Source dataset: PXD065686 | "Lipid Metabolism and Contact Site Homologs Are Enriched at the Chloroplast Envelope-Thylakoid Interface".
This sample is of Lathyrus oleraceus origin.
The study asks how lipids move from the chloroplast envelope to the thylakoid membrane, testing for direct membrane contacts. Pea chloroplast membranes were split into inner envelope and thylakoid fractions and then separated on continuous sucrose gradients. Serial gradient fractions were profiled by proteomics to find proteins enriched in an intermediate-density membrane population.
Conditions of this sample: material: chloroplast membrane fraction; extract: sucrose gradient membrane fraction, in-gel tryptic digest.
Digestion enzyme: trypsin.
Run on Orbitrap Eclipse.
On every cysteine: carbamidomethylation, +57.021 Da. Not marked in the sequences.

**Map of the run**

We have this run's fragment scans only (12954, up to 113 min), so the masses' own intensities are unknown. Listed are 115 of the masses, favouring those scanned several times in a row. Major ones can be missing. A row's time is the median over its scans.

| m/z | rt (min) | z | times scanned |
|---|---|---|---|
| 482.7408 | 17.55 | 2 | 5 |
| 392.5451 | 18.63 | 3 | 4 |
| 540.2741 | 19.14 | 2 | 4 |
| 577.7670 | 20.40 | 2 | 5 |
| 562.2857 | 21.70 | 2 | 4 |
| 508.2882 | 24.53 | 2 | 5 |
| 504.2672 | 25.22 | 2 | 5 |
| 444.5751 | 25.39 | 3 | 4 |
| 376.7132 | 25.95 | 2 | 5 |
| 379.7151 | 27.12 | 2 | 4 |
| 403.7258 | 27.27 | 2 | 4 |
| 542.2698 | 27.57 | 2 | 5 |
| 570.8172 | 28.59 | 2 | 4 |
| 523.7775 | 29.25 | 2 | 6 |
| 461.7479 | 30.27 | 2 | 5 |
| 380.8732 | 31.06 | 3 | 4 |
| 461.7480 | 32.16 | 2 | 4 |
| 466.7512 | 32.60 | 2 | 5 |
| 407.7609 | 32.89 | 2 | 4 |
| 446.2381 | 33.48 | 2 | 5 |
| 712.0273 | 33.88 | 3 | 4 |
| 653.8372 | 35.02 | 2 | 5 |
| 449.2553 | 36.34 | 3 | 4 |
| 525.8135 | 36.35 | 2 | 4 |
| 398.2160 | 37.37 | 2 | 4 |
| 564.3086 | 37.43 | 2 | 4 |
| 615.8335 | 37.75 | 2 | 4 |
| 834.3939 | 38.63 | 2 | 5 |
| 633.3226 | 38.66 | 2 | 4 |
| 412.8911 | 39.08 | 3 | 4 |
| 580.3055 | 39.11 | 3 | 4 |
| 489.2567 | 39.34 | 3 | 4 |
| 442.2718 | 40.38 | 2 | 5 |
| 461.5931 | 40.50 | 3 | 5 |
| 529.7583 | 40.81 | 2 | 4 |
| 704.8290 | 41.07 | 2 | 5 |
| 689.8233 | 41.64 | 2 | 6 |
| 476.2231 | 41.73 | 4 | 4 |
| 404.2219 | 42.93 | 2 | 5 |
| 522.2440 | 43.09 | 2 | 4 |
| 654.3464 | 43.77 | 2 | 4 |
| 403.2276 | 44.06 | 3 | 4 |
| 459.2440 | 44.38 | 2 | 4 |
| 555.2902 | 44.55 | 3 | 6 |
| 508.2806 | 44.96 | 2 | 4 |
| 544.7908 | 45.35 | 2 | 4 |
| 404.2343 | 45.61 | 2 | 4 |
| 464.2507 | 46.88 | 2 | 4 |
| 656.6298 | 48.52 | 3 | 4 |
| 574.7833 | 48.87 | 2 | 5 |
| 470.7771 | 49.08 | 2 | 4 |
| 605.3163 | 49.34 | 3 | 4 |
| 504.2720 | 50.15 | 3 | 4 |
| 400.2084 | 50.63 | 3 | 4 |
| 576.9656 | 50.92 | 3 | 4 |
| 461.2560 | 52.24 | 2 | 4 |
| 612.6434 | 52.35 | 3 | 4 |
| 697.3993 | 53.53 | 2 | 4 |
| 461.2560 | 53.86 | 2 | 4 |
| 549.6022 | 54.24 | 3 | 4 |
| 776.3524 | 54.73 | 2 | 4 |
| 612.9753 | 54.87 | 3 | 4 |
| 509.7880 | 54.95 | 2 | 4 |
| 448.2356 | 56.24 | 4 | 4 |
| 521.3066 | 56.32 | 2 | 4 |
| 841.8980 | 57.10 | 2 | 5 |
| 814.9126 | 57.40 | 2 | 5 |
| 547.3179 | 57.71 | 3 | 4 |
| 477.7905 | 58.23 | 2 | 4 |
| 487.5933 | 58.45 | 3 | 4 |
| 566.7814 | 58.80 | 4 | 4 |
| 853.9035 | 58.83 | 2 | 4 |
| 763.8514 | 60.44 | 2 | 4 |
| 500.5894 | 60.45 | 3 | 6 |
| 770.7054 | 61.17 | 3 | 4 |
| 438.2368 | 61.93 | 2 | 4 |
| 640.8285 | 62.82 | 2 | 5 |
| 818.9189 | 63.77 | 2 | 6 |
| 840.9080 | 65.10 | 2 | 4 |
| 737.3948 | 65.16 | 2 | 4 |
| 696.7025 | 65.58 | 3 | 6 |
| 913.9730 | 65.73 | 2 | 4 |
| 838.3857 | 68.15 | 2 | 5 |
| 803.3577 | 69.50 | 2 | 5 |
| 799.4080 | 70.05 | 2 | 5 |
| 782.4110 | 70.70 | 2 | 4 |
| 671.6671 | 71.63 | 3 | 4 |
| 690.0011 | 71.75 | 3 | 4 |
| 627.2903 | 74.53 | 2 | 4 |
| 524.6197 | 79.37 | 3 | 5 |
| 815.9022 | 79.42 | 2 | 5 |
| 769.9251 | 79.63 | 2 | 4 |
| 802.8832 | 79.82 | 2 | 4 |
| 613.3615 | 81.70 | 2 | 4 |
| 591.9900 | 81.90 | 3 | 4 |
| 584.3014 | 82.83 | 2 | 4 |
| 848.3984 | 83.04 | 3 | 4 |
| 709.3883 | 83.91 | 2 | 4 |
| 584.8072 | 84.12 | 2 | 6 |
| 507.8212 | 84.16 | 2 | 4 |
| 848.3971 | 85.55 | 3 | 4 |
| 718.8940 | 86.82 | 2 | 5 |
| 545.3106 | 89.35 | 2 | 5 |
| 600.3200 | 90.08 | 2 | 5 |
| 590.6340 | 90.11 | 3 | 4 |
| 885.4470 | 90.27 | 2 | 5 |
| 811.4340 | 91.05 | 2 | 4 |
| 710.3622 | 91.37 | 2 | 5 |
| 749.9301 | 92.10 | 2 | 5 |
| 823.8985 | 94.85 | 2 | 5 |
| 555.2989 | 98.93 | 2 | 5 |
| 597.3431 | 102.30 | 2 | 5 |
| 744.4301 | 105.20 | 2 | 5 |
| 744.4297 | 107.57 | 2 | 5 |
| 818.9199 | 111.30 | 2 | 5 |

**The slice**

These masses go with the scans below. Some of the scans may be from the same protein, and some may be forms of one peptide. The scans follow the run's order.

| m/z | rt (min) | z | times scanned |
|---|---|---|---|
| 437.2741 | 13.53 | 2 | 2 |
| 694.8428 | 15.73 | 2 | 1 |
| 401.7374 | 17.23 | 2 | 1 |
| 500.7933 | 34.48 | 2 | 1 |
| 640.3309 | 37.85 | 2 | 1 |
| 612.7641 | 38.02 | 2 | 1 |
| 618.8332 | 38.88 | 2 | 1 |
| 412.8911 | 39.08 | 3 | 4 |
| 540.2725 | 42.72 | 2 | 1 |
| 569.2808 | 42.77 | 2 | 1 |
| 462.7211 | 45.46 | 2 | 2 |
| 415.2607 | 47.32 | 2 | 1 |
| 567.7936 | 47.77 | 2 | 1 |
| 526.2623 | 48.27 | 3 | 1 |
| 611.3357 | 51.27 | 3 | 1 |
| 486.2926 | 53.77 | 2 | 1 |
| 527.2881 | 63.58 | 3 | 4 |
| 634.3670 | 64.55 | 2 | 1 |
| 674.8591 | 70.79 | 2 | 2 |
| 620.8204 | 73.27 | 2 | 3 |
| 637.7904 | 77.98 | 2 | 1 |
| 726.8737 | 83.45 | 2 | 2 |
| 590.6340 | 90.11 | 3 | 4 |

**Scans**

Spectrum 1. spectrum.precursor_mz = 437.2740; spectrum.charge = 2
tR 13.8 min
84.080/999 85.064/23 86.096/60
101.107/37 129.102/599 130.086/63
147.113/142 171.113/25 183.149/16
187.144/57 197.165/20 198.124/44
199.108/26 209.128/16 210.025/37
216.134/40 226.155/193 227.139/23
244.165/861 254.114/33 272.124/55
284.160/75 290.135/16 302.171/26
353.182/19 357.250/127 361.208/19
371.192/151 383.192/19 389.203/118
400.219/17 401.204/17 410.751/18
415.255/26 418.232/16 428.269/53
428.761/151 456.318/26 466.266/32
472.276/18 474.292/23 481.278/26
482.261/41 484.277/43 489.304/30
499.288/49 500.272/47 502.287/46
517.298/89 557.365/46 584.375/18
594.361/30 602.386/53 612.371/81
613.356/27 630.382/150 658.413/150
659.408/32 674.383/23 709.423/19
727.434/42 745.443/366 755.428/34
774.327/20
Peak annotations:
y1	147.11
y2	244.17
y3	357.25
y4	456.32
y5	557.37
y6	658.41
y7	745.44
b2	216.13
b4	418.23
b5	517.30
b6	630.38
b7	727.43
y1-H2O	129.10
y1-NH3	130.09
y2-H2O	226.16
y2-NH3	227.14
b2-H2O	198.12
b2-NH3	199.11
b4-H2O	400.22
b4-NH3	401.20
b5-H2O	499.29
b5-NH3	500.27
b6-H2O	612.37
b6-NH3	613.36
b7-H2O	709.42
a1	101.11
a5	489.30
a6	602.39
precursor-H2O(2+)	428.27
precursor-NH3(2+)	428.76
STT-H2O internal	272.12
TTV-H2O internal	284.16
STT internal	290.14
TTV internal	302.17
STTV internal	389.20
TTVL internal	415.26
Imm-K-NH3	84.08
Imm-L/I	86.10
Candidate: KSTTVLPK
Posterior probability: 99%
Source protein: Peptidoglycan binding-like domain-containing protein (KIW84_063795, A0A9D4WB05)

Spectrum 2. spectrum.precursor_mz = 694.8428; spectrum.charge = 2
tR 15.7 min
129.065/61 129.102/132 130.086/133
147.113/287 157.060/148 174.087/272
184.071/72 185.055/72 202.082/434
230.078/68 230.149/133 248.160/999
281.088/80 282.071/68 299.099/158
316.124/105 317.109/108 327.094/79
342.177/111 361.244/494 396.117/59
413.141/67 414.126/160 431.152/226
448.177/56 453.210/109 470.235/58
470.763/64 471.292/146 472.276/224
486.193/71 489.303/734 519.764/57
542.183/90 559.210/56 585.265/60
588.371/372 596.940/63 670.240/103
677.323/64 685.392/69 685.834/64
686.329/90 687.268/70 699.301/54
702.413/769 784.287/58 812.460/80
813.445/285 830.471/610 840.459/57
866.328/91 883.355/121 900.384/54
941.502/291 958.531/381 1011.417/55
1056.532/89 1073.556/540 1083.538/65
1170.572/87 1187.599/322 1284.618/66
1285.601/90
Peak annotations:
y1	147.11
y2	248.16
y3	361.24
y4	489.30
y5	588.37
y6	702.41
y7	830.47
y8	958.53
y9	1073.56
y10	1187.60
b2	202.08
b3	316.12
b4	431.15
b5	559.21
b6	687.27
b8	900.38
y1-H2O	129.10
y1-NH3	130.09
y2-H2O	230.15
y4-H2O	471.29
y4-NH3	472.28
y6-NH3	685.39
y7-H2O	812.46
y7-NH3	813.45
y8-NH3	941.50
y8-H2O(2+)	470.76
y9-NH3	1056.53
y10-NH3	1170.57
b2-H2O	184.07
b2-NH3	185.06
b3-NH3	299.10
b4-H2O	413.14
b4-NH3	414.13
b5-NH3	542.18
b6-NH3	670.24
b7-NH3	784.29
b8-NH3	883.36
b9-NH3	1011.42
a2	174.09
precursor-H2O(2+)	685.83
precursor-NH3(2+)	686.33
ND internal	230.08
SND internal	317.11
QNV internal	342.18
QQNV internal	470.24
NDQQ internal	486.19
Candidate: NSNDQQNVQITK
Posterior probability: 99%
Source protein: Protein NEOXANTHIN-DEFICIENT 1 (KIW84_010045, A0A9D5BB09)

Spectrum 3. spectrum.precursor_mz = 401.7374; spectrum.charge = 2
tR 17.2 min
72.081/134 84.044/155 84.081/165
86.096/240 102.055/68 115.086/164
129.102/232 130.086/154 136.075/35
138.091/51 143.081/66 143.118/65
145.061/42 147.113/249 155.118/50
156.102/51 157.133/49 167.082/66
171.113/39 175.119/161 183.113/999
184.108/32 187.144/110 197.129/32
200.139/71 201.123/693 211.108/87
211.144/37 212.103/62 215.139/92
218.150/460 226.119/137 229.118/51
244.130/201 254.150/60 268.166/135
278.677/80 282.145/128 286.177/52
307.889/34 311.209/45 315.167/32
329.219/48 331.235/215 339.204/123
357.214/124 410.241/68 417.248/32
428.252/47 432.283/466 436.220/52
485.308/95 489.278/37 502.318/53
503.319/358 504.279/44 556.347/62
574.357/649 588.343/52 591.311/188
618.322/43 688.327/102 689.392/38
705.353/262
Peak annotations:
y1	147.11
y2	218.15
y3	331.24
y4	432.28
y5	503.32
y6	574.36
b2	229.12
y1-H2O	129.10
y1-NH3	130.09
y2-H2O	200.14
y5-H2O	485.31
y6-H2O	556.35
y6-H2O(2+)	278.68
b2-H2O	211.11
b3-H2O	282.15
a1	102.06
a2	201.12
AA-CO internal	115.09
AA internal	143.08
VA-CO internal	143.12
VA internal	171.11
TL-CO internal	187.14
TL-H2O internal	197.13
TL internal	215.14
AAT-H2O internal	226.12
AAT internal	244.13
ATL-H2O internal	268.17
ATL internal	286.18
AATL internal	357.21
Imm-V	72.08
Imm-E-H2O	84.04
Imm-K-NH3	84.08
Imm-L/I	86.10
Candidate: EVAATLAK
Posterior probability: 99%
Source protein: Prohibitin (KIW84_056413, A0A9D4X0K8)

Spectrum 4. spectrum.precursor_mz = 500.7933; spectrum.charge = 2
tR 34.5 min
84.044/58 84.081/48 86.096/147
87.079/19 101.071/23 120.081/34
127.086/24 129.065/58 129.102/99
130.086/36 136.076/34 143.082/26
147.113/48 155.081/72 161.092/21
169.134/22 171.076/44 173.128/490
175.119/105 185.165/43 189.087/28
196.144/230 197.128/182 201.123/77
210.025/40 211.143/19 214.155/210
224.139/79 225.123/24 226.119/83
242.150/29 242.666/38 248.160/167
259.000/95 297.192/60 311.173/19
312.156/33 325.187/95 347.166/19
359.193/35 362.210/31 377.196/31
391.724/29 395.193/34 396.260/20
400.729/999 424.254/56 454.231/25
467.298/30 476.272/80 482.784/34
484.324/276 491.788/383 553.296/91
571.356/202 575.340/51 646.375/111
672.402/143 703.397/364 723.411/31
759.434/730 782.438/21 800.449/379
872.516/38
Peak annotations:
y1	175.12
y4	484.32
y4(2+)	242.67
y5	571.36
y6	672.40
y7	759.43
y8	872.52
b2	242.15
y4-NH3	467.30
b2-H2O	224.14
b2-NH3	225.12
b3-H2O	311.17
b3-NH3	312.16
a1	101.07
a2	214.16
precursor-H2O(2+)	491.79
Imm-Q-NH3	84.04
Imm-L/I	86.10
Candidate: QISTSPLVR
Posterior probability: 99%
Source protein: Acyl-activating enzyme 16 (KIW84_071919, A0A9D4ZWQ7)

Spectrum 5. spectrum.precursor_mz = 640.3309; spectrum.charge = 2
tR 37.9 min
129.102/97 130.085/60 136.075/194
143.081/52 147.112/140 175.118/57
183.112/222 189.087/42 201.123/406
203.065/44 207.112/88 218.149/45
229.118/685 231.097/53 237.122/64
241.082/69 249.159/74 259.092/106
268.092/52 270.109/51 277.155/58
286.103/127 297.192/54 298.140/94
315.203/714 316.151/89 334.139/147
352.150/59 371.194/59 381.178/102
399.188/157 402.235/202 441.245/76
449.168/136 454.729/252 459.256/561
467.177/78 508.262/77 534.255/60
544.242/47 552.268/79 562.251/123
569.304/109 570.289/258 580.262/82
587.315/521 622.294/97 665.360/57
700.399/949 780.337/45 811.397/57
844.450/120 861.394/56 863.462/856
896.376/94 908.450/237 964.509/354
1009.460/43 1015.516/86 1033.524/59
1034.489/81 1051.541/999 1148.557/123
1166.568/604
Peak annotations:
y1	147.11
y2	218.15
y3	315.20
y4	402.24
y5	459.26
y6	587.32
y7	700.40
y8	863.46
y9	964.51
y10	1051.54
y11	1166.57
b2	229.12
b3	316.15
b5	580.26
y1-H2O	129.10
y1-NH3	130.09
y3-H2O	297.19
y5-H2O	441.25
y6-H2O	569.30
y6-NH3	570.29
y10-H2O	1033.52
y11-H2O	1148.56
b3-H2O	298.14
b4-H2O	399.19
b5-H2O	562.25
b8-NH3	861.39
a2	201.12
a5	552.27
ST internal	189.09
DS internal	203.07
YL-CO internal	249.16
YL internal	277.16
STY-H2O internal	334.14
STY internal	352.15
DSTY internal	467.18
Imm-Y	136.08
Candidate: IDSTYLQGSPAK
Posterior probability: 99%
Source protein: peptidylprolyl isomerase (KIW84_046351, A0A9D4XLM0)

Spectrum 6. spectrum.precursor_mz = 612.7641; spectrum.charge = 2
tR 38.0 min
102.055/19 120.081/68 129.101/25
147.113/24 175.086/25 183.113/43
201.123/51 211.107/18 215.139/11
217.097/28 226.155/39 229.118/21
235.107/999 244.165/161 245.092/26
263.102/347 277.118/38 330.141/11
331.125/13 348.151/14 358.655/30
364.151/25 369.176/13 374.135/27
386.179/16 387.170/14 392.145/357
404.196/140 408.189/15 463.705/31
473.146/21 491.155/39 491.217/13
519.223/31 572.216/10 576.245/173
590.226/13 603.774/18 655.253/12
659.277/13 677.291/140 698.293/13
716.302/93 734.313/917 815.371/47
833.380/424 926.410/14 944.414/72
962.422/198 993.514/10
Peak annotations:
y1	147.11
y2	244.17
y3	404.20
y4	519.22
y5	576.25
y6	677.29
y7	734.31
y8	833.38
y9	962.42
b2	263.10
b3	392.15
b4	491.22
y1-H2O	129.10
y2-H2O	226.16
y3-NH3	387.17
y6-H2O	659.28
y6-H2O(2+)	330.14
y7-H2O	716.30
y7-H2O(2+)	358.66
y8-H2O	815.37
y8-H2O(2+)	408.19
y9-H2O	944.41
b2-H2O	245.09
b3-H2O	374.14
a2	235.11
a3	364.15
EV-CO internal	201.12
EV-H2O internal	211.11
EV internal	229.12
FE internal	277.12
GTGD internal	331.13
Imm-E	102.06
Imm-F	120.08
Candidate: DFEVGTGDCPK
Posterior probability: 99%
Source protein: peptidylprolyl isomerase (KIW84_046351, A0A9D4XLM0)

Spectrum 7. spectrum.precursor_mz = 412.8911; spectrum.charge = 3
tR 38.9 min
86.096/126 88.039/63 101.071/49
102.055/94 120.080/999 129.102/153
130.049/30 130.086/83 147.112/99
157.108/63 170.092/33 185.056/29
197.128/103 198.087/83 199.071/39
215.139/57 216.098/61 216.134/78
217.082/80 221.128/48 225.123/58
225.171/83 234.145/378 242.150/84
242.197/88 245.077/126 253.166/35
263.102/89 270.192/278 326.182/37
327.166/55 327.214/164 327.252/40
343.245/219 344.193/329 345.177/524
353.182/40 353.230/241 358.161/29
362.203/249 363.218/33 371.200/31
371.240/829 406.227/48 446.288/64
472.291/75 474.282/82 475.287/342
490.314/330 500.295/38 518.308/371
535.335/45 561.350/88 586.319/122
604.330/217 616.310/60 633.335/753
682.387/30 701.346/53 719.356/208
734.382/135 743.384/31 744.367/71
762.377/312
Peak annotations:
y1	147.11
y2	234.15
y3	362.20
y4	475.29
y5	604.33
y6	719.36
b2	270.19
b3	371.24
b4	518.31
b5	633.34
b6	762.38
y1-H2O	129.10
y1-NH3	130.09
y2-H2O	216.13
y3-H2O	344.19
y3-NH3	345.18
y5-H2O	586.32
y6-H2O	701.35
b2-NH3	253.17
b3-H2O	353.23
b4-H2O	500.30
b5-NH3	616.31
b6-H2O	744.37
a2	242.20
a3	343.25
a4	490.31
a6	734.38
LT-H2O internal	197.13
QS-H2O internal	198.09
LT internal	215.14
QS internal	216.10
DE-CO internal	217.08
IQ internal	242.15
DE internal	245.08
FD internal	263.10
DEI internal	358.16
Imm-L/I	86.10
Imm-D	88.04
Imm-Q	101.07
Imm-E	102.06
Imm-F	120.08
Candidate: RLTFDEIQSK
Posterior probability: 99%
Source protein: Oxygen-evolving enhancer protein 1, chloroplastic (PSBO, P14226)

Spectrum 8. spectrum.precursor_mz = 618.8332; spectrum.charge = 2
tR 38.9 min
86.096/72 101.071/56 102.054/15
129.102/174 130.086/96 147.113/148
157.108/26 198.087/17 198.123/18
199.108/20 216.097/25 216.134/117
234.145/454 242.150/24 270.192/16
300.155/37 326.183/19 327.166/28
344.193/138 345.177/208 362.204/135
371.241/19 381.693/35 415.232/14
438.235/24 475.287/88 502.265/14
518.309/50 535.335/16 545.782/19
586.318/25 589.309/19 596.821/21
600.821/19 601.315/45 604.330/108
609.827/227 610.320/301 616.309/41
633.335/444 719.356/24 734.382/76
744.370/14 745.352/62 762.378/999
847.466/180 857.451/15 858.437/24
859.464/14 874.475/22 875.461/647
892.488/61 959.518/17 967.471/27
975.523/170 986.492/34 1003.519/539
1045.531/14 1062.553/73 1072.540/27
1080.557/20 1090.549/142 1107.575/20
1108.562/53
The same neutral mass as scan 7, in a different charge state and at about the same time. Shared peaks include scan 7's b5, b6, y1, y2, y3, y4, y5 and y6.
Peak annotations:
y1	147.11
y2	234.15
y3	362.20
y4	475.29
y5	604.33
y6	719.36
y8	967.47
y9	1080.56
b2	270.19
b3	371.24
b4	518.31
b5	633.34
b6	762.38
b6(2+)	381.69
b7	875.46
b7(2+)	438.24
b8	1003.52
b8(2+)	502.27
b9	1090.55
b9(2+)	545.78
y1-H2O	129.10
y1-NH3	130.09
y2-H2O	216.13
y3-H2O	344.19
y3-NH3	345.18
y5-H2O	586.32
y9-H2O	1062.55
b5-NH3	616.31
b6-H2O	744.37
b6-NH3	745.35
b7-H2O	857.45
b7-NH3	858.44
b8-NH3	986.49
b9-H2O	1072.54
a6	734.38
a7	847.47
a8	975.52
precursor-H2O(2+)	609.83
precursor-NH3(2+)	610.32
QS-H2O internal	198.09
QS internal	216.10
IQ internal	242.15
Imm-L/I	86.10
Imm-Q	101.07
Imm-E	102.05
Candidate: RLTFDEIQSK
Posterior probability: 99%
Source protein: Oxygen-evolving enhancer protein 1, chloroplastic (PSBO, P14226)

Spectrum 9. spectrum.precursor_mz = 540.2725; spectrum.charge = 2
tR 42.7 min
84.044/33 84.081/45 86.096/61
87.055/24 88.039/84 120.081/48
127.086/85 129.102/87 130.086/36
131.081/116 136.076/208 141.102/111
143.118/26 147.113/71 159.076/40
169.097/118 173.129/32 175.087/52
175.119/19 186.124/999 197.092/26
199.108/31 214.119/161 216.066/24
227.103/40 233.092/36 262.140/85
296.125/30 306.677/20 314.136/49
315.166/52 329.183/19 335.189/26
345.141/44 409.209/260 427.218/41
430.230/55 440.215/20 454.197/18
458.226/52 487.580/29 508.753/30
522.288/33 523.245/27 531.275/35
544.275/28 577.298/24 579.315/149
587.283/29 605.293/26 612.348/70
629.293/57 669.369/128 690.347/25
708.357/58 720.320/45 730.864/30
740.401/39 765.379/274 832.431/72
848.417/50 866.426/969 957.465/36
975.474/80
Peak annotations:
y1	147.11
y2	262.14
y3	409.21
y4	522.29
y5	579.32
y6	708.36
y7	765.38
y8	866.43
b2	214.12
b3	315.17
y1-H2O	129.10
y1-NH3	130.09
y6-H2O	690.35
y8-H2O	848.42
b2-NH3	197.09
a1	87.06
a2	186.12
TG-CO internal	131.08
TG internal	159.08
TGEG internal	345.14
Imm-E-H2O	84.04
Imm-K-NH3	84.08
Imm-L/I	86.10
Imm-D	88.04
Imm-F	120.08
Candidate: NVTGEGIFDK
Posterior probability: 99%
Source protein: Acyl-activating enzyme 1 (KIW84_025464, A0A9D5BDN2)

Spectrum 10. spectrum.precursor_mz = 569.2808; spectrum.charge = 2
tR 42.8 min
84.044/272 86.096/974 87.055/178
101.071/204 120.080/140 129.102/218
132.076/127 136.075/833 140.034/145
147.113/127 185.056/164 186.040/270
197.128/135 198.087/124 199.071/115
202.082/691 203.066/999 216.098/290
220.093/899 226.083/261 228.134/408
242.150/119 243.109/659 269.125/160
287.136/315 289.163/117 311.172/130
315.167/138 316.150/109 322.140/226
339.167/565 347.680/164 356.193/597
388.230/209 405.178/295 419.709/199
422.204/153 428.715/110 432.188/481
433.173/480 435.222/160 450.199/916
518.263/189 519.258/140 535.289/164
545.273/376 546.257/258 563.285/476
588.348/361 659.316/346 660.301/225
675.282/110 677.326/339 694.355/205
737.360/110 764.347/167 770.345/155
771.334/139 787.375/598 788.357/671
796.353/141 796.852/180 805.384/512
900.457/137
Peak annotations:
y2	220.09
b2	216.10
b3	287.14
b4	450.20
b5	563.29
b6	677.33
b7	805.38
y2-H2O	202.08
y2-NH3	203.07
y3-H2O	315.17
y3-NH3	316.15
b2-H2O	198.09
b2-NH3	199.07
b3-H2O	269.13
b4-H2O	432.19
b4-NH3	433.17
b5-H2O	545.27
b5-NH3	546.26
b6-H2O	659.32
b6-NH3	660.30
b7-H2O	787.38
b7-NH3	788.36
b8-H2O	900.46
a1	101.07
a4	422.20
a5	535.29
IN internal	228.13
QI internal	242.15
NQ internal	243.11
SAY internal	322.14
INQ internal	356.19
SAYI internal	435.22
YINQ internal	519.26
Imm-Q-NH3	84.04
Imm-L/I	86.10
Imm-N	87.06
Imm-Y	136.08
Candidate: QSAYINQINS
Posterior probability: 99%
Source protein: ABC transporter I member 10 (KIW84_052005, A0A9D4WQY7)

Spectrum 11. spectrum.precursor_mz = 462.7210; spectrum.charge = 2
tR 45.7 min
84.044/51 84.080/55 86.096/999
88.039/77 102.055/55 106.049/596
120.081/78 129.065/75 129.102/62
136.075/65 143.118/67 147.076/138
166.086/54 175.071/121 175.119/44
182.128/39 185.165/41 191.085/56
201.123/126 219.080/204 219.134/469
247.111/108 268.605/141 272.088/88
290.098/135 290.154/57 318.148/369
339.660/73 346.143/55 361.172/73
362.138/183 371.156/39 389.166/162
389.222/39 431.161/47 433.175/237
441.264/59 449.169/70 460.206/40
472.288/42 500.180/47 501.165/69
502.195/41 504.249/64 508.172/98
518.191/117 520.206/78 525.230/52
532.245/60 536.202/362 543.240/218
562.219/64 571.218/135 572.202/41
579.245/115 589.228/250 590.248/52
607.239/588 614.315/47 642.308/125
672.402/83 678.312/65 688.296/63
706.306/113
Peak annotations:
y1	106.05
y2	219.13
b2	175.07
b3	290.10
b4	389.17
b5	536.20
b6	607.24
b7	706.31
y1-H2O	88.04
y2-H2O	201.12
b3-H2O	272.09
b4-H2O	371.16
b5-H2O	518.19
b6-CH4SO	543.24
b6-H2O	589.23
b7-CH4SO	642.31
b7-H2O	688.30
a2	147.08
a4	361.17
a6	579.25
a7	678.31
M[+15.9949]A-CO internal	191.09
M[+15.9949]A internal	219.08
VM[+15.9949] internal	247.11
VM[+15.9949]A internal	318.15
DVM[+15.9949] internal	362.14
DVM[+15.9949]A internal	433.18
SDVM[+15.9949] internal	449.17
Imm-L/I	86.10
Candidate: SSDVM[+15.9949]AVLS
Posterior probability: 99%
Source protein: 20 kDa chaperonin, chloroplastic (KIW84_013778, A0A9D5GY82)

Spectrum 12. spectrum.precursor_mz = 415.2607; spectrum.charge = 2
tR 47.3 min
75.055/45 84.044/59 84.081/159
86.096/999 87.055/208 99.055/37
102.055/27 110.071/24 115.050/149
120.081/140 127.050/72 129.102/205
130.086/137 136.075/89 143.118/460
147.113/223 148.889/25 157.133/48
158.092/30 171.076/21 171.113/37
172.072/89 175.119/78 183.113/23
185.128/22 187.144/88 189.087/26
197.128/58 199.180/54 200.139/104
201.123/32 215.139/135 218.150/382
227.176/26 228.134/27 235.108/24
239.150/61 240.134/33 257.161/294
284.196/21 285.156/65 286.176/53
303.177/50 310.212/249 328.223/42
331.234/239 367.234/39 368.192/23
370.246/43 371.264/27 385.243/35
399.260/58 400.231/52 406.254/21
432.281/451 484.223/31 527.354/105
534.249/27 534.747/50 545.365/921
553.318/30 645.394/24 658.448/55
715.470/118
Peak annotations:
y1	147.11
y2	218.15
y3	331.23
y4	432.28
y5	545.37
y6	658.45
y7	715.47
b2	115.05
b3	172.07
b4	285.16
y1-H2O	129.10
y1-NH3	130.09
y2-H2O	200.14
y2-NH3	201.12
y5-H2O	527.35
a2	87.06
a4	257.16
precursor-H2O(2+)	406.25
GI-CO internal	143.12
LA-CO internal	157.13
GI internal	171.11
LA internal	185.13
LT-CO internal	187.14
LT-H2O internal	197.13
IL-CO internal	199.18
LT internal	215.14
IL internal	227.18
GGI internal	228.13
GIL internal	284.20
TLA internal	286.18
ILT-H2O internal	310.21
ILT internal	328.22
GILT internal	385.24
LTLA internal	399.26
Imm-K-NH3	84.08
Imm-L/I	86.10
Candidate: GGGILTLAK
Posterior probability: 99%
Source protein: Uncharacterized protein (KIW84_070013, A0A9D4VEK6)

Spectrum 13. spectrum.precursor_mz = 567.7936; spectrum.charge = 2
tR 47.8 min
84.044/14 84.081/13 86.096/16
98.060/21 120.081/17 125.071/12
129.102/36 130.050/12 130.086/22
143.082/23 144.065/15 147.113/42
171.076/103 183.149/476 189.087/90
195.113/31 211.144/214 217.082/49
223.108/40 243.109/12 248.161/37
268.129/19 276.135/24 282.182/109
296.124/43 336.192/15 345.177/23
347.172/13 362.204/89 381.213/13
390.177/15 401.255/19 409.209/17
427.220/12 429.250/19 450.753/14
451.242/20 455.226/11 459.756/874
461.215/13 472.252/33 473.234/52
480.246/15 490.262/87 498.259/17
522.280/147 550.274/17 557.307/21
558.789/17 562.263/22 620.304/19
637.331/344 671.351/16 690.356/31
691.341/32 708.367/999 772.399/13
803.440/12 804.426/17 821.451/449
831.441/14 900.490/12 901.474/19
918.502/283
Peak annotations:
y1	147.11
y2	248.16
y3	362.20
y4	490.26
y5	637.33
y6	708.37
y7	821.45
y8	918.50
y8(2+)	459.76
b2	217.08
b4	427.22
b5	498.26
y1-H2O	129.10
y1-NH3	130.09
y3-NH3	345.18
y4-H2O	472.25
y4-NH3	473.23
y5-NH3	620.30
y6-H2O	690.36
y6-NH3	691.34
y7-H2O	803.44
y7-NH3	804.43
y8-H2O	900.49
y8-NH3	901.47
y8-H2O(2+)	450.75
y8-NH3(2+)	451.24
b3-H2O	296.12
b4-H2O	409.21
b5-H2O	480.25
a2	189.09
precursor-H2O(2+)	558.79
PL-CO internal	183.15
PL internal	211.14
QN internal	243.11
FQ internal	276.14
PLA internal	282.18
AFQ internal	347.17
FQN internal	390.18
PLAF internal	429.25
AFQN internal	461.22
PLAFQ internal	557.31
PLAFQN internal	671.35
Imm-Q-NH3	84.04
Imm-K-NH3	84.08
Imm-L/I	86.10
Imm-F	120.08
Candidate: N[+0.9840]TPLAFQNTK
Posterior probability: 99%
Source protein: Oxygen-evolving enhancer protein 1, chloroplastic (PSBO, P14226)

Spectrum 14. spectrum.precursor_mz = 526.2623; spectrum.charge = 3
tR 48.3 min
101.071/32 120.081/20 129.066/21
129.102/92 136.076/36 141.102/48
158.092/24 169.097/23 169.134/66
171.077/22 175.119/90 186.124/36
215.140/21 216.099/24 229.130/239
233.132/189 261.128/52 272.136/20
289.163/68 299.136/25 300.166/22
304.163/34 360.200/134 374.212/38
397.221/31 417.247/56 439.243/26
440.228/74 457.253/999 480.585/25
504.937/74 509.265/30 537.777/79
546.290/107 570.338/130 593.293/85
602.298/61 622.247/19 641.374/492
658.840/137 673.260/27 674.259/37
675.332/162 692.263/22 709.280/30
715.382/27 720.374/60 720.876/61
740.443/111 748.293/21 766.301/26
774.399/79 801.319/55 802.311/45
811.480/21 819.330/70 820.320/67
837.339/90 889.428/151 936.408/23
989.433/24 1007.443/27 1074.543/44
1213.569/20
Peak annotations:
y1	175.12
y3	289.16
y4	360.20
y5	457.25
y5(2+)	229.13
y6	570.34
y7	641.37
y8	740.44
y9	811.48
b2	129.07
b3	216.10
b8	766.30
b9	837.34
b10	936.41
b11	1007.44
y1-NH3	158.09
y3-NH3	272.14
y5-NH3	440.23
b4-H2O	299.14
b8-H2O	748.29
b9-H2O	819.33
b9-NH3	820.32
b11-H2O	989.43
a2	101.07
PA-CO internal	141.10
PA internal	169.10
Imm-Y	136.08
Candidate: GASTGYDNAVALPAGGR
Posterior probability: 99%
Source protein: Oxygen-evolving enhancer protein 1, chloroplastic (PSBO, P14226)
Probably mixed in: M[+15.9949]LLEGKDVEEIER (3+, m/z 526.27): b2 261.13, y2 304.16, b3 374.21, y3 417.25, y4 546.29, y5 675.33, y6 774.40, y7 889.43, y9 1074.54

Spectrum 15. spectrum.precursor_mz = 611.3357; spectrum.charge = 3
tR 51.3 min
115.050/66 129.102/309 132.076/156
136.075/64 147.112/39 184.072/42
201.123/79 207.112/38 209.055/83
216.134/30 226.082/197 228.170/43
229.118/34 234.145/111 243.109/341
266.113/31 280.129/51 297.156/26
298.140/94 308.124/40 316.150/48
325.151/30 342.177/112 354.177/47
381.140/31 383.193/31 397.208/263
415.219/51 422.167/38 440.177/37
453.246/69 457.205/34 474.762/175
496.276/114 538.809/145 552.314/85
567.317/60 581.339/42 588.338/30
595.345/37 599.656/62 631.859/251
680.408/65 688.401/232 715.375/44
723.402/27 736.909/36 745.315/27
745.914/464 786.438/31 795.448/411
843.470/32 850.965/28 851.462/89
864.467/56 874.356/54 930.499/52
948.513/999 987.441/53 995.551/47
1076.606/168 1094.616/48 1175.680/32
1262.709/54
Peak annotations:
y1	147.11
y2	234.15
y3	397.21
y4	496.28
y5	595.35
y6	723.40
y8	851.46
y9	948.51
y9(2+)	474.76
y10	1076.61
y10(2+)	538.81
y11	1175.68
y11(2+)	588.34
y12	1262.71
y12(2+)	631.86
y13(2+)	688.40
y14(2+)	745.91
y15(2+)	795.45
b2	243.11
b3	342.18
b4	457.21
y1-H2O	129.10
y2-H2O	216.13
y9-H2O	930.50
y14-H2O(2+)	736.91
y15-H2O(2+)	786.44
y16-NH3(2+)	850.97
b2-NH3	226.08
b3-NH3	325.15
b4-NH3	440.18
IS internal	201.12
VK internal	228.17
DI internal	229.12
DIS-H2O internal	298.14
DIS internal	316.15
PGAQ internal	354.18
VDIS internal	415.22
PGAQV internal	453.25
PGAQVV internal	552.31
Imm-Y	136.08
Candidate: NQVDISVKPGAQVVYSK
Posterior probability: 99%
Source protein: 20 kDa chaperonin, chloroplastic (KIW84_013778, A0A9D5GY82)

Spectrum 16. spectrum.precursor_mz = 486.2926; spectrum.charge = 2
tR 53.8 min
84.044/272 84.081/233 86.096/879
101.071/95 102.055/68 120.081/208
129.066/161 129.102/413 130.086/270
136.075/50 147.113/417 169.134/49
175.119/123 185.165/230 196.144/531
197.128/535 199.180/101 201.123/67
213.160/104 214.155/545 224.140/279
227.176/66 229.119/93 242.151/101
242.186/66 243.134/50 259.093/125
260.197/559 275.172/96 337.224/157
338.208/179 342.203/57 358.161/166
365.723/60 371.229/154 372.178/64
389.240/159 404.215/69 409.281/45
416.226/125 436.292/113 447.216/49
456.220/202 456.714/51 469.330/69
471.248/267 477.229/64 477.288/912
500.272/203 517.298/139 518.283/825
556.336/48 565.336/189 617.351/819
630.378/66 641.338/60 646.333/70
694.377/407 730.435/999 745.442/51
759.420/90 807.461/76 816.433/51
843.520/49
Peak annotations:
y1	147.11
y2	260.20
y3	389.24
y4	518.28
y5	617.35
y6	730.44
y6(2+)	365.72
y7	843.52
b2	242.15
y1-H2O	129.10
y1-NH3	130.09
y2-H2O	242.19
y3-H2O	371.23
y4-H2O	500.27
b2-H2O	224.14
b3-H2O	337.22
b3-NH3	338.21
b4-H2O	436.29
b5-H2O	565.34
b6-H2O	694.38
b7-H2O	807.46
a1	101.07
a2	214.16
precursor-H2O(2+)	477.29
LV-CO internal	185.17
IL-CO internal	199.18
VE-CO internal	201.12
LV internal	213.16
IL internal	227.18
VE internal	229.12
EL internal	243.13
EE internal	259.09
LVE internal	342.20
VEE internal	358.16
EEL internal	372.18
LVEE internal	471.25
Imm-E-H2O	84.04
Imm-K-NH3	84.08
Imm-L/I	86.10
Imm-E	102.06
Candidate: QILVEELK
Posterior probability: 99%
Source protein: Uncharacterized protein (KIW84_025146, A0A9D4YID1)
Probably mixed in: VKDQVQEILEGAK (3+, m/z 486.27): y3 275.17, y4 404.22, y5 517.30, y7 759.42

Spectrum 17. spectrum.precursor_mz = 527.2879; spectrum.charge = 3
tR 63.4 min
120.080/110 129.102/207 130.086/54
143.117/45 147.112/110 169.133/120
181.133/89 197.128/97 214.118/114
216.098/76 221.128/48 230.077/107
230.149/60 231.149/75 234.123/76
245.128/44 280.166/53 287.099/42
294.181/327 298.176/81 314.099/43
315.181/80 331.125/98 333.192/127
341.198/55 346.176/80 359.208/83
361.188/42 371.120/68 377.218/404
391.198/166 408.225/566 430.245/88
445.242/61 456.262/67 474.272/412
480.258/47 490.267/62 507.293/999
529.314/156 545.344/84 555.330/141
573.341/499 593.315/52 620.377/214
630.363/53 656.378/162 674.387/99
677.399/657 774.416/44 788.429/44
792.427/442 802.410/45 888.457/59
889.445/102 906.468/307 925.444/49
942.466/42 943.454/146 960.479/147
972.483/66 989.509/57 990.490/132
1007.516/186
Peak annotations:
y1	147.11
y2	294.18
y3	408.23
y4	507.29
y5	620.38
y6	677.40
y7	792.43
y8	906.47
y9	1007.52
b2	230.15
b3	377.22
b4	474.27
b5	573.34
b6	674.39
b7	788.43
b9	960.48
y1-H2O	129.10
y1-NH3	130.09
y3-NH3	391.20
y4-NH3	490.27
y7-H2O	774.42
y8-H2O	888.46
y8-NH3	889.45
y9-H2O	989.51
y9-NH3	990.49
y11-H2O(2+)	593.32
b3-H2O	359.21
b4-H2O	456.26
b5-H2O	555.33
b6-H2O	656.38
b9-H2O	942.47
b9-NH3	943.45
a5	545.34
PV-CO internal	169.13
PV internal	197.13
VN internal	214.12
TN internal	216.10
ND internal	230.08
FP internal	245.13
PVT-H2O internal	280.17
NDG internal	287.10
PVT internal	298.18
TND internal	331.13
TFP internal	346.18
VNF internal	361.19
TFPV internal	445.24
Imm-F	120.08
Candidate: KTFPVTNDGLVNFK
Posterior probability: 99%
Source protein: Outer envelope pore protein 21, chloroplastic (OEP21, Q9SM57)

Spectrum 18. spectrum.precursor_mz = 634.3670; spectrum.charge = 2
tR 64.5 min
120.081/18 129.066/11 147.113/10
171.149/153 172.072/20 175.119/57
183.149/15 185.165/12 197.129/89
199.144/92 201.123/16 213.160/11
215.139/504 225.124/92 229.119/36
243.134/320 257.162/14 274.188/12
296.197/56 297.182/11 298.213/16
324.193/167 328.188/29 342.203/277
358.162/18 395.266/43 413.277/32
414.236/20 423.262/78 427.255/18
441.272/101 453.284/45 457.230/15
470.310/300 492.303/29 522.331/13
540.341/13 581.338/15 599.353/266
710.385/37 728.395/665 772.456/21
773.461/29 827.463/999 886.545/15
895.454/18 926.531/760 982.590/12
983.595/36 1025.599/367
Peak annotations:
y1	175.12
y2	274.19
y4	470.31
y5	599.35
y6	728.40
y7	827.46
y7(2+)	414.24
y8	926.53
y9	1025.60
b2	243.13
b3	342.20
b4	441.27
b5	540.34
y2-NH3	257.16
y4-NH3	453.28
y5-H2O	581.34
y6-H2O	710.39
b2-H2O	225.12
b3-H2O	324.19
b4-H2O	423.26
b5-H2O	522.33
a2	215.14
a4	413.28
VV-CO internal	171.15
IV-CO internal	185.17
PV internal	197.13
VV internal	199.14
VE-CO internal	201.12
IV internal	213.16
VE internal	229.12
PVV internal	296.20
VVV internal	298.21
VVE internal	328.19
VEE internal	358.16
VVVE internal	427.26
VVEE internal	457.23
Candidate: EIVVVEEPVVR
Posterior probability: 99%
Source protein: Peptidoglycan binding-like domain-containing protein (KIW84_063795, A0A9D4WB05)

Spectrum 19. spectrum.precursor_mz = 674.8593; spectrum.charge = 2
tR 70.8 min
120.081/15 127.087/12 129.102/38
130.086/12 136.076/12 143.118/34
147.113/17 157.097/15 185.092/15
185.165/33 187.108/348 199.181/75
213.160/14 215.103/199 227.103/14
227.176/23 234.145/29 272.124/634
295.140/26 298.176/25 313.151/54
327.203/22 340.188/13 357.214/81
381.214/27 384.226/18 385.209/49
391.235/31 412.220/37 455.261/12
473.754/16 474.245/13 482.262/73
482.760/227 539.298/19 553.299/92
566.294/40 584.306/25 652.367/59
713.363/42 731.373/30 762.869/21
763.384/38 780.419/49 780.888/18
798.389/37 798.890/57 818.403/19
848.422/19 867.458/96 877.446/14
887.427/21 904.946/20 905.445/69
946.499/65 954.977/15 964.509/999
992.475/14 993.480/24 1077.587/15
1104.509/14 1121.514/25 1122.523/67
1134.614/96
Peak annotations:
y1	147.11
y2	234.15
y3	381.21
y5	553.30
y6	652.37
y7	780.42
y9	964.51
y9(2+)	482.76
y10	1077.59
y10(2+)	539.30
y11	1134.61
b2	215.10
b3	272.12
b4	385.21
b5	482.26
b9	867.46
y1-H2O	129.10
y1-NH3	130.09
y9-H2O	946.50
y9-H2O(2+)	473.75
y9-NH3(2+)	474.25
a2	187.11
a4	357.21
VG internal	157.10
PS internal	185.09
PSQ-H2O internal	295.14
LPS internal	298.18
PSQ internal	313.15
PSQV internal	412.22
PSQVAT internal	584.31
Imm-F	120.08
Candidate: DVGLPSQVATFSK
Posterior probability: 99%
Source protein: Protein NEOXANTHIN-DEFICIENT 1 (KIW84_010045, A0A9D5BB09)

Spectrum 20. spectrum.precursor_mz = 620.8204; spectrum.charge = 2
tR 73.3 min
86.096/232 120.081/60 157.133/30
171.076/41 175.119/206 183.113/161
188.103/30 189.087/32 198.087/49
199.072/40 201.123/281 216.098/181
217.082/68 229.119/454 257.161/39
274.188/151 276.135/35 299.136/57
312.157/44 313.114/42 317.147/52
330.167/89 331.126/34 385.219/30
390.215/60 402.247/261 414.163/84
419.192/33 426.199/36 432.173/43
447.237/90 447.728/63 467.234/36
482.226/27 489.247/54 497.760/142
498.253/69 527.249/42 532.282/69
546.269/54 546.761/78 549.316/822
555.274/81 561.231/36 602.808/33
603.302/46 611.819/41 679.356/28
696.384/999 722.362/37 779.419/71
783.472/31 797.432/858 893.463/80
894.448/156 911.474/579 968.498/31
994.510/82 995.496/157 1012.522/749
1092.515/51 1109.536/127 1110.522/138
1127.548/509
Peak annotations:
y1	175.12
y2	274.19
y3	402.25
y4	549.32
y5	696.38
y6	797.43
y7	911.47
y8	1012.52
y9	1127.55
b2	229.12
b3	330.17
y2-NH3	257.16
y3-NH3	385.22
y5-NH3	679.36
y6-H2O	779.42
y6-H2O(2+)	390.22
y7-H2O	893.46
y7-NH3	894.45
y7-H2O(2+)	447.24
y7-NH3(2+)	447.73
y8-H2O	994.51
y8-NH3	995.50
y8-H2O(2+)	497.76
y8-NH3(2+)	498.25
y9-H2O	1109.54
y9-NH3	1110.52
y9-H2O(2+)	555.27
b3-H2O	312.16
b4-H2O	426.20
b5-H2O	527.25
a2	201.12
precursor-H2O(2+)	611.82
TN-CO internal	188.10
DT-CO internal	189.09
TN-H2O internal	198.09
DT-H2O internal	199.07
TN internal	216.10
DT internal	217.08
FQ internal	276.14
TNT-H2O internal	299.14
DTN-H2O internal	313.11
TNT internal	317.15
DTN internal	331.13
DTNT internal	432.17
Imm-L/I	86.10
Imm-F	120.08
Candidate: IDTNTFFQVR
Posterior probability: 99%
Source protein: Outer envelope pore protein 21, chloroplastic (OEP21, Q9SM57)

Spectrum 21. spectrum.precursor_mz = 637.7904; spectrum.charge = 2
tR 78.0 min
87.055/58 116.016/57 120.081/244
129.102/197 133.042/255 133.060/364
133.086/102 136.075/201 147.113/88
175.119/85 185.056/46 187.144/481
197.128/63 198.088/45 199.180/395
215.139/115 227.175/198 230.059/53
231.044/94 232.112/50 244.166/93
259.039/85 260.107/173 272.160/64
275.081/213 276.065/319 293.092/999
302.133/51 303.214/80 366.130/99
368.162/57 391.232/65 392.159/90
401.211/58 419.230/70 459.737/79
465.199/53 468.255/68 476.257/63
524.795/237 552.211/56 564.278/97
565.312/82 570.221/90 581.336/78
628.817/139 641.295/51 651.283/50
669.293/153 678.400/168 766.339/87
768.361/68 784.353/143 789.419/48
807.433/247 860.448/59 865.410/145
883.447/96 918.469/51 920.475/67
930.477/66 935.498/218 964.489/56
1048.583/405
Peak annotations:
y1	133.06
y2	293.09
y3	392.16
b2	215.14
b3	272.16
b4	419.23
b7	784.35
y2-H2O	275.08
y2-NH3	276.07
b2-H2O	197.13
b5-H2O	564.28
b7-H2O	766.34
b8-H2O	865.41
a2	187.14
a3	244.17
a4	391.23
VC-CO internal	232.11
VC internal	260.11
SDV internal	302.13
YSD internal	366.13
GFY internal	368.16
YSDV internal	465.20
Imm-N	87.06
Imm-F	120.08
Imm-C(cam)	133.04
Imm-Y	136.08
Candidate: TIGFYSDVVCN
Posterior probability: 99%
Source protein: peptidylprolyl isomerase (KIW84_046351, A0A9D4XLM0)
Probably mixed in: IILQELFDRK (2+, m/z 637.88): y1 147.11, b2 227.18, y2 303.21, y4 565.31, y6 807.43, y7 935.50, y8 1048.58

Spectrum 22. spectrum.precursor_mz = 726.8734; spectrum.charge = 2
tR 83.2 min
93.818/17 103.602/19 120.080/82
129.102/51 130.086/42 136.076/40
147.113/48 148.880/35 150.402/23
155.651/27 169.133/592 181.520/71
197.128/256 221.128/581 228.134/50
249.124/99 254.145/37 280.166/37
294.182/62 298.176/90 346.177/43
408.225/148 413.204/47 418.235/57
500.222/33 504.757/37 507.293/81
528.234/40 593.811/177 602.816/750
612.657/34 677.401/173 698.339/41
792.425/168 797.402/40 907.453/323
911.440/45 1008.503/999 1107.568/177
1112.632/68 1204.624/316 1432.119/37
Compared with scan 17, the neutral mass is about 127.11 Da lighter. Shared peaks include scan 17's y1, y2, y3, y4, y6 and y7.
Peak annotations:
y1	147.11
y2	294.18
y3	408.23
y4	507.29
y6	677.40
y7	792.43
y8	907.45
y9	1008.50
y9(2+)	504.76
y10	1107.57
y11	1204.62
y11(2+)	602.82
b2	249.12
b3	346.18
y1-H2O	129.10
y1-NH3	130.09
y11-H2O(2+)	593.81
a2	221.13
PV-CO internal	169.13
PV internal	197.13
PVT-H2O internal	280.17
PVT internal	298.18
PVTN[+0.9840] internal	413.20
PVTN[+0.9840]D internal	528.23
Imm-F	120.08
Candidate: TFPVTN[+0.9840]DGLVNFK
Posterior probability: 99%
Source protein: Outer envelope pore protein 21, chloroplastic (OEP21, Q9SM57)

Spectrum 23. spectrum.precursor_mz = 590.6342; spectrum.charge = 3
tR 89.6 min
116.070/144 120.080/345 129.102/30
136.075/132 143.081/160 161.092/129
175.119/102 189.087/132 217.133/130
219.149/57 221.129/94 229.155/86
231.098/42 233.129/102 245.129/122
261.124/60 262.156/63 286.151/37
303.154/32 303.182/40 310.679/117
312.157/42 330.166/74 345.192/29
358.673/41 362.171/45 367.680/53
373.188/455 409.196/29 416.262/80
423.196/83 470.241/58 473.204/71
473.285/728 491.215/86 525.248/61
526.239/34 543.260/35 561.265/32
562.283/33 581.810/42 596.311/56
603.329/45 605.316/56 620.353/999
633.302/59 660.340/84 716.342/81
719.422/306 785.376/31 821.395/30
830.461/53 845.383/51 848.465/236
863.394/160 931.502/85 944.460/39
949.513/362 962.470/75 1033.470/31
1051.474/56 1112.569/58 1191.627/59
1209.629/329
Peak annotations:
y1	175.12
y2	303.18
y3	416.26
y4	473.29
y5	620.35
y5(2+)	310.68
y6	719.42
y7	848.47
y8	949.51
y9	1112.57
y10	1209.63
y10(2+)	605.32
b2	189.09
b5	561.27
b7	821.40
b9	1051.47
y2-NH3	286.15
y5-NH3	603.33
y7-H2O	830.46
y8-H2O	931.50
y10-H2O	1191.63
y10-H2O(2+)	596.31
y11-H2O(2+)	660.34
b5-H2O	543.26
b9-H2O	1033.47
a2	161.09
PF-CO internal	217.13
TE internal	231.10
PY-CO internal	233.13
PF internal	245.13
PY internal	261.12
TEV-H2O internal	312.16
TEV internal	330.17
PYT internal	362.17
PFQ internal	373.19
PFQP internal	470.24
PYTE internal	491.22
PFQPY internal	633.30
Imm-F	120.08
Imm-Y	136.08
Candidate: STPFQPYTEVFGLQR
Posterior probability: 99%
Source protein: Chlorophyll a-b binding protein, chloroplastic (KIW84_076717, A0A9D5A3V3)

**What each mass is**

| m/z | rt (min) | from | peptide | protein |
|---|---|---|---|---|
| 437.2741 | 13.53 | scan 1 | KSTTVLPK | Peptidoglycan binding-like domain-containing protein (A0A9D4WB05) |
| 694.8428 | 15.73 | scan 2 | NSNDQQNVQITK | Protein NEOXANTHIN-DEFICIENT 1 (A0A9D5BB09) |
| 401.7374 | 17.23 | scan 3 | EVAATLAK | Prohibitin (A0A9D4X0K8) |
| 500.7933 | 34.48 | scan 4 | QISTSPLVR | Acyl-activating enzyme 16 (A0A9D4ZWQ7) |
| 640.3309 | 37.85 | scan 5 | IDSTYLQGSPAK | peptidylprolyl isomerase (A0A9D4XLM0) |
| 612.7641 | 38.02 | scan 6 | DFEVGTGDCPK | peptidylprolyl isomerase (A0A9D4XLM0) |
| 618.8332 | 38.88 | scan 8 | RLTFDEIQSK | PSBO |
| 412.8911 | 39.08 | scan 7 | RLTFDEIQSK | PSBO |
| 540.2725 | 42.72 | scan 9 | NVTGEGIFDK | Acyl-activating enzyme 1 (A0A9D5BDN2) |
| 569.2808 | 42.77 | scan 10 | QSAYINQINS | ABC transporter I member 10 (A0A9D4WQY7) |
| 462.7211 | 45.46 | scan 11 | SSDVM[+15.9949]AVLS | 20 kDa chaperonin, chloroplastic (A0A9D5GY82) |
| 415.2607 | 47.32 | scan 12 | GGGILTLAK | Uncharacterized protein (A0A9D4VEK6) |
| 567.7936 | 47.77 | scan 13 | N[+0.9840]TPLAFQNTK | PSBO |
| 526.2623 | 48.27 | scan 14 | GASTGYDNAVALPAGGR | PSBO |
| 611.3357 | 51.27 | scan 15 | NQVDISVKPGAQVVYSK | 20 kDa chaperonin, chloroplastic (A0A9D5GY82) |
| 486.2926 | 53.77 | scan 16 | QILVEELK | Uncharacterized protein (A0A9D4YID1) |
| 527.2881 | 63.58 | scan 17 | KTFPVTNDGLVNFK | OEP21 |
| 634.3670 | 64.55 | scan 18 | EIVVVEEPVVR | Peptidoglycan binding-like domain-containing protein (A0A9D4WB05) |
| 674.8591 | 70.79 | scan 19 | DVGLPSQVATFSK | Protein NEOXANTHIN-DEFICIENT 1 (A0A9D5BB09) |
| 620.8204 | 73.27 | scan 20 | IDTNTFFQVR | OEP21 |
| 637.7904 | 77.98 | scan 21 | TIGFYSDVVCN | peptidylprolyl isomerase (A0A9D4XLM0) |
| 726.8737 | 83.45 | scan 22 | TFPVTN[+0.9840]DGLVNFK | OEP21 |
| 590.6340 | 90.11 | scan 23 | STPFQPYTEVFGLQR | Chlorophyll a-b binding protein, chloroplastic (A0A9D5A3V3) |

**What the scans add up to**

- Scans 1 and 18: 2 peptides of Peptidoglycan binding-like domain-containing protein (KIW84_063795, A0A9D4WB05). These scans cover residues 161-171 and 259-266 of its 390 residues.
- Scans 2 and 19: 2 peptides of Protein NEOXANTHIN-DEFICIENT 1 (KIW84_010045, A0A9D5BB09). These scans cover residues 141-153 and 174-185 of its 335 residues.
- Scans 5, 6 and 21: 3 peptides of peptidylprolyl isomerase (KIW84_046351, A0A9D4XLM0). These scans cover residues 139-149, 168-179 and 244-254 of its 254 residues.
- Scans 7, 8, 13 and 14: 3 peptides of Oxygen-evolving enhancer protein 1, chloroplastic (PSBO, P14226). These scans cover residues 87-96, 149-158 and 244-260 of its 329 residues.
- Scans 11 and 15: 2 peptides of 20 kDa chaperonin, chloroplastic (KIW84_013778, A0A9D5GY82). These scans cover residues 112-128 and 246-254 of its 254 residues.
- Scans 17, 20 and 22: 3 peptides of Outer envelope pore protein 21, chloroplastic (OEP21, Q9SM57). These scans cover residues 24-33 and 91-104 of its 177 residues.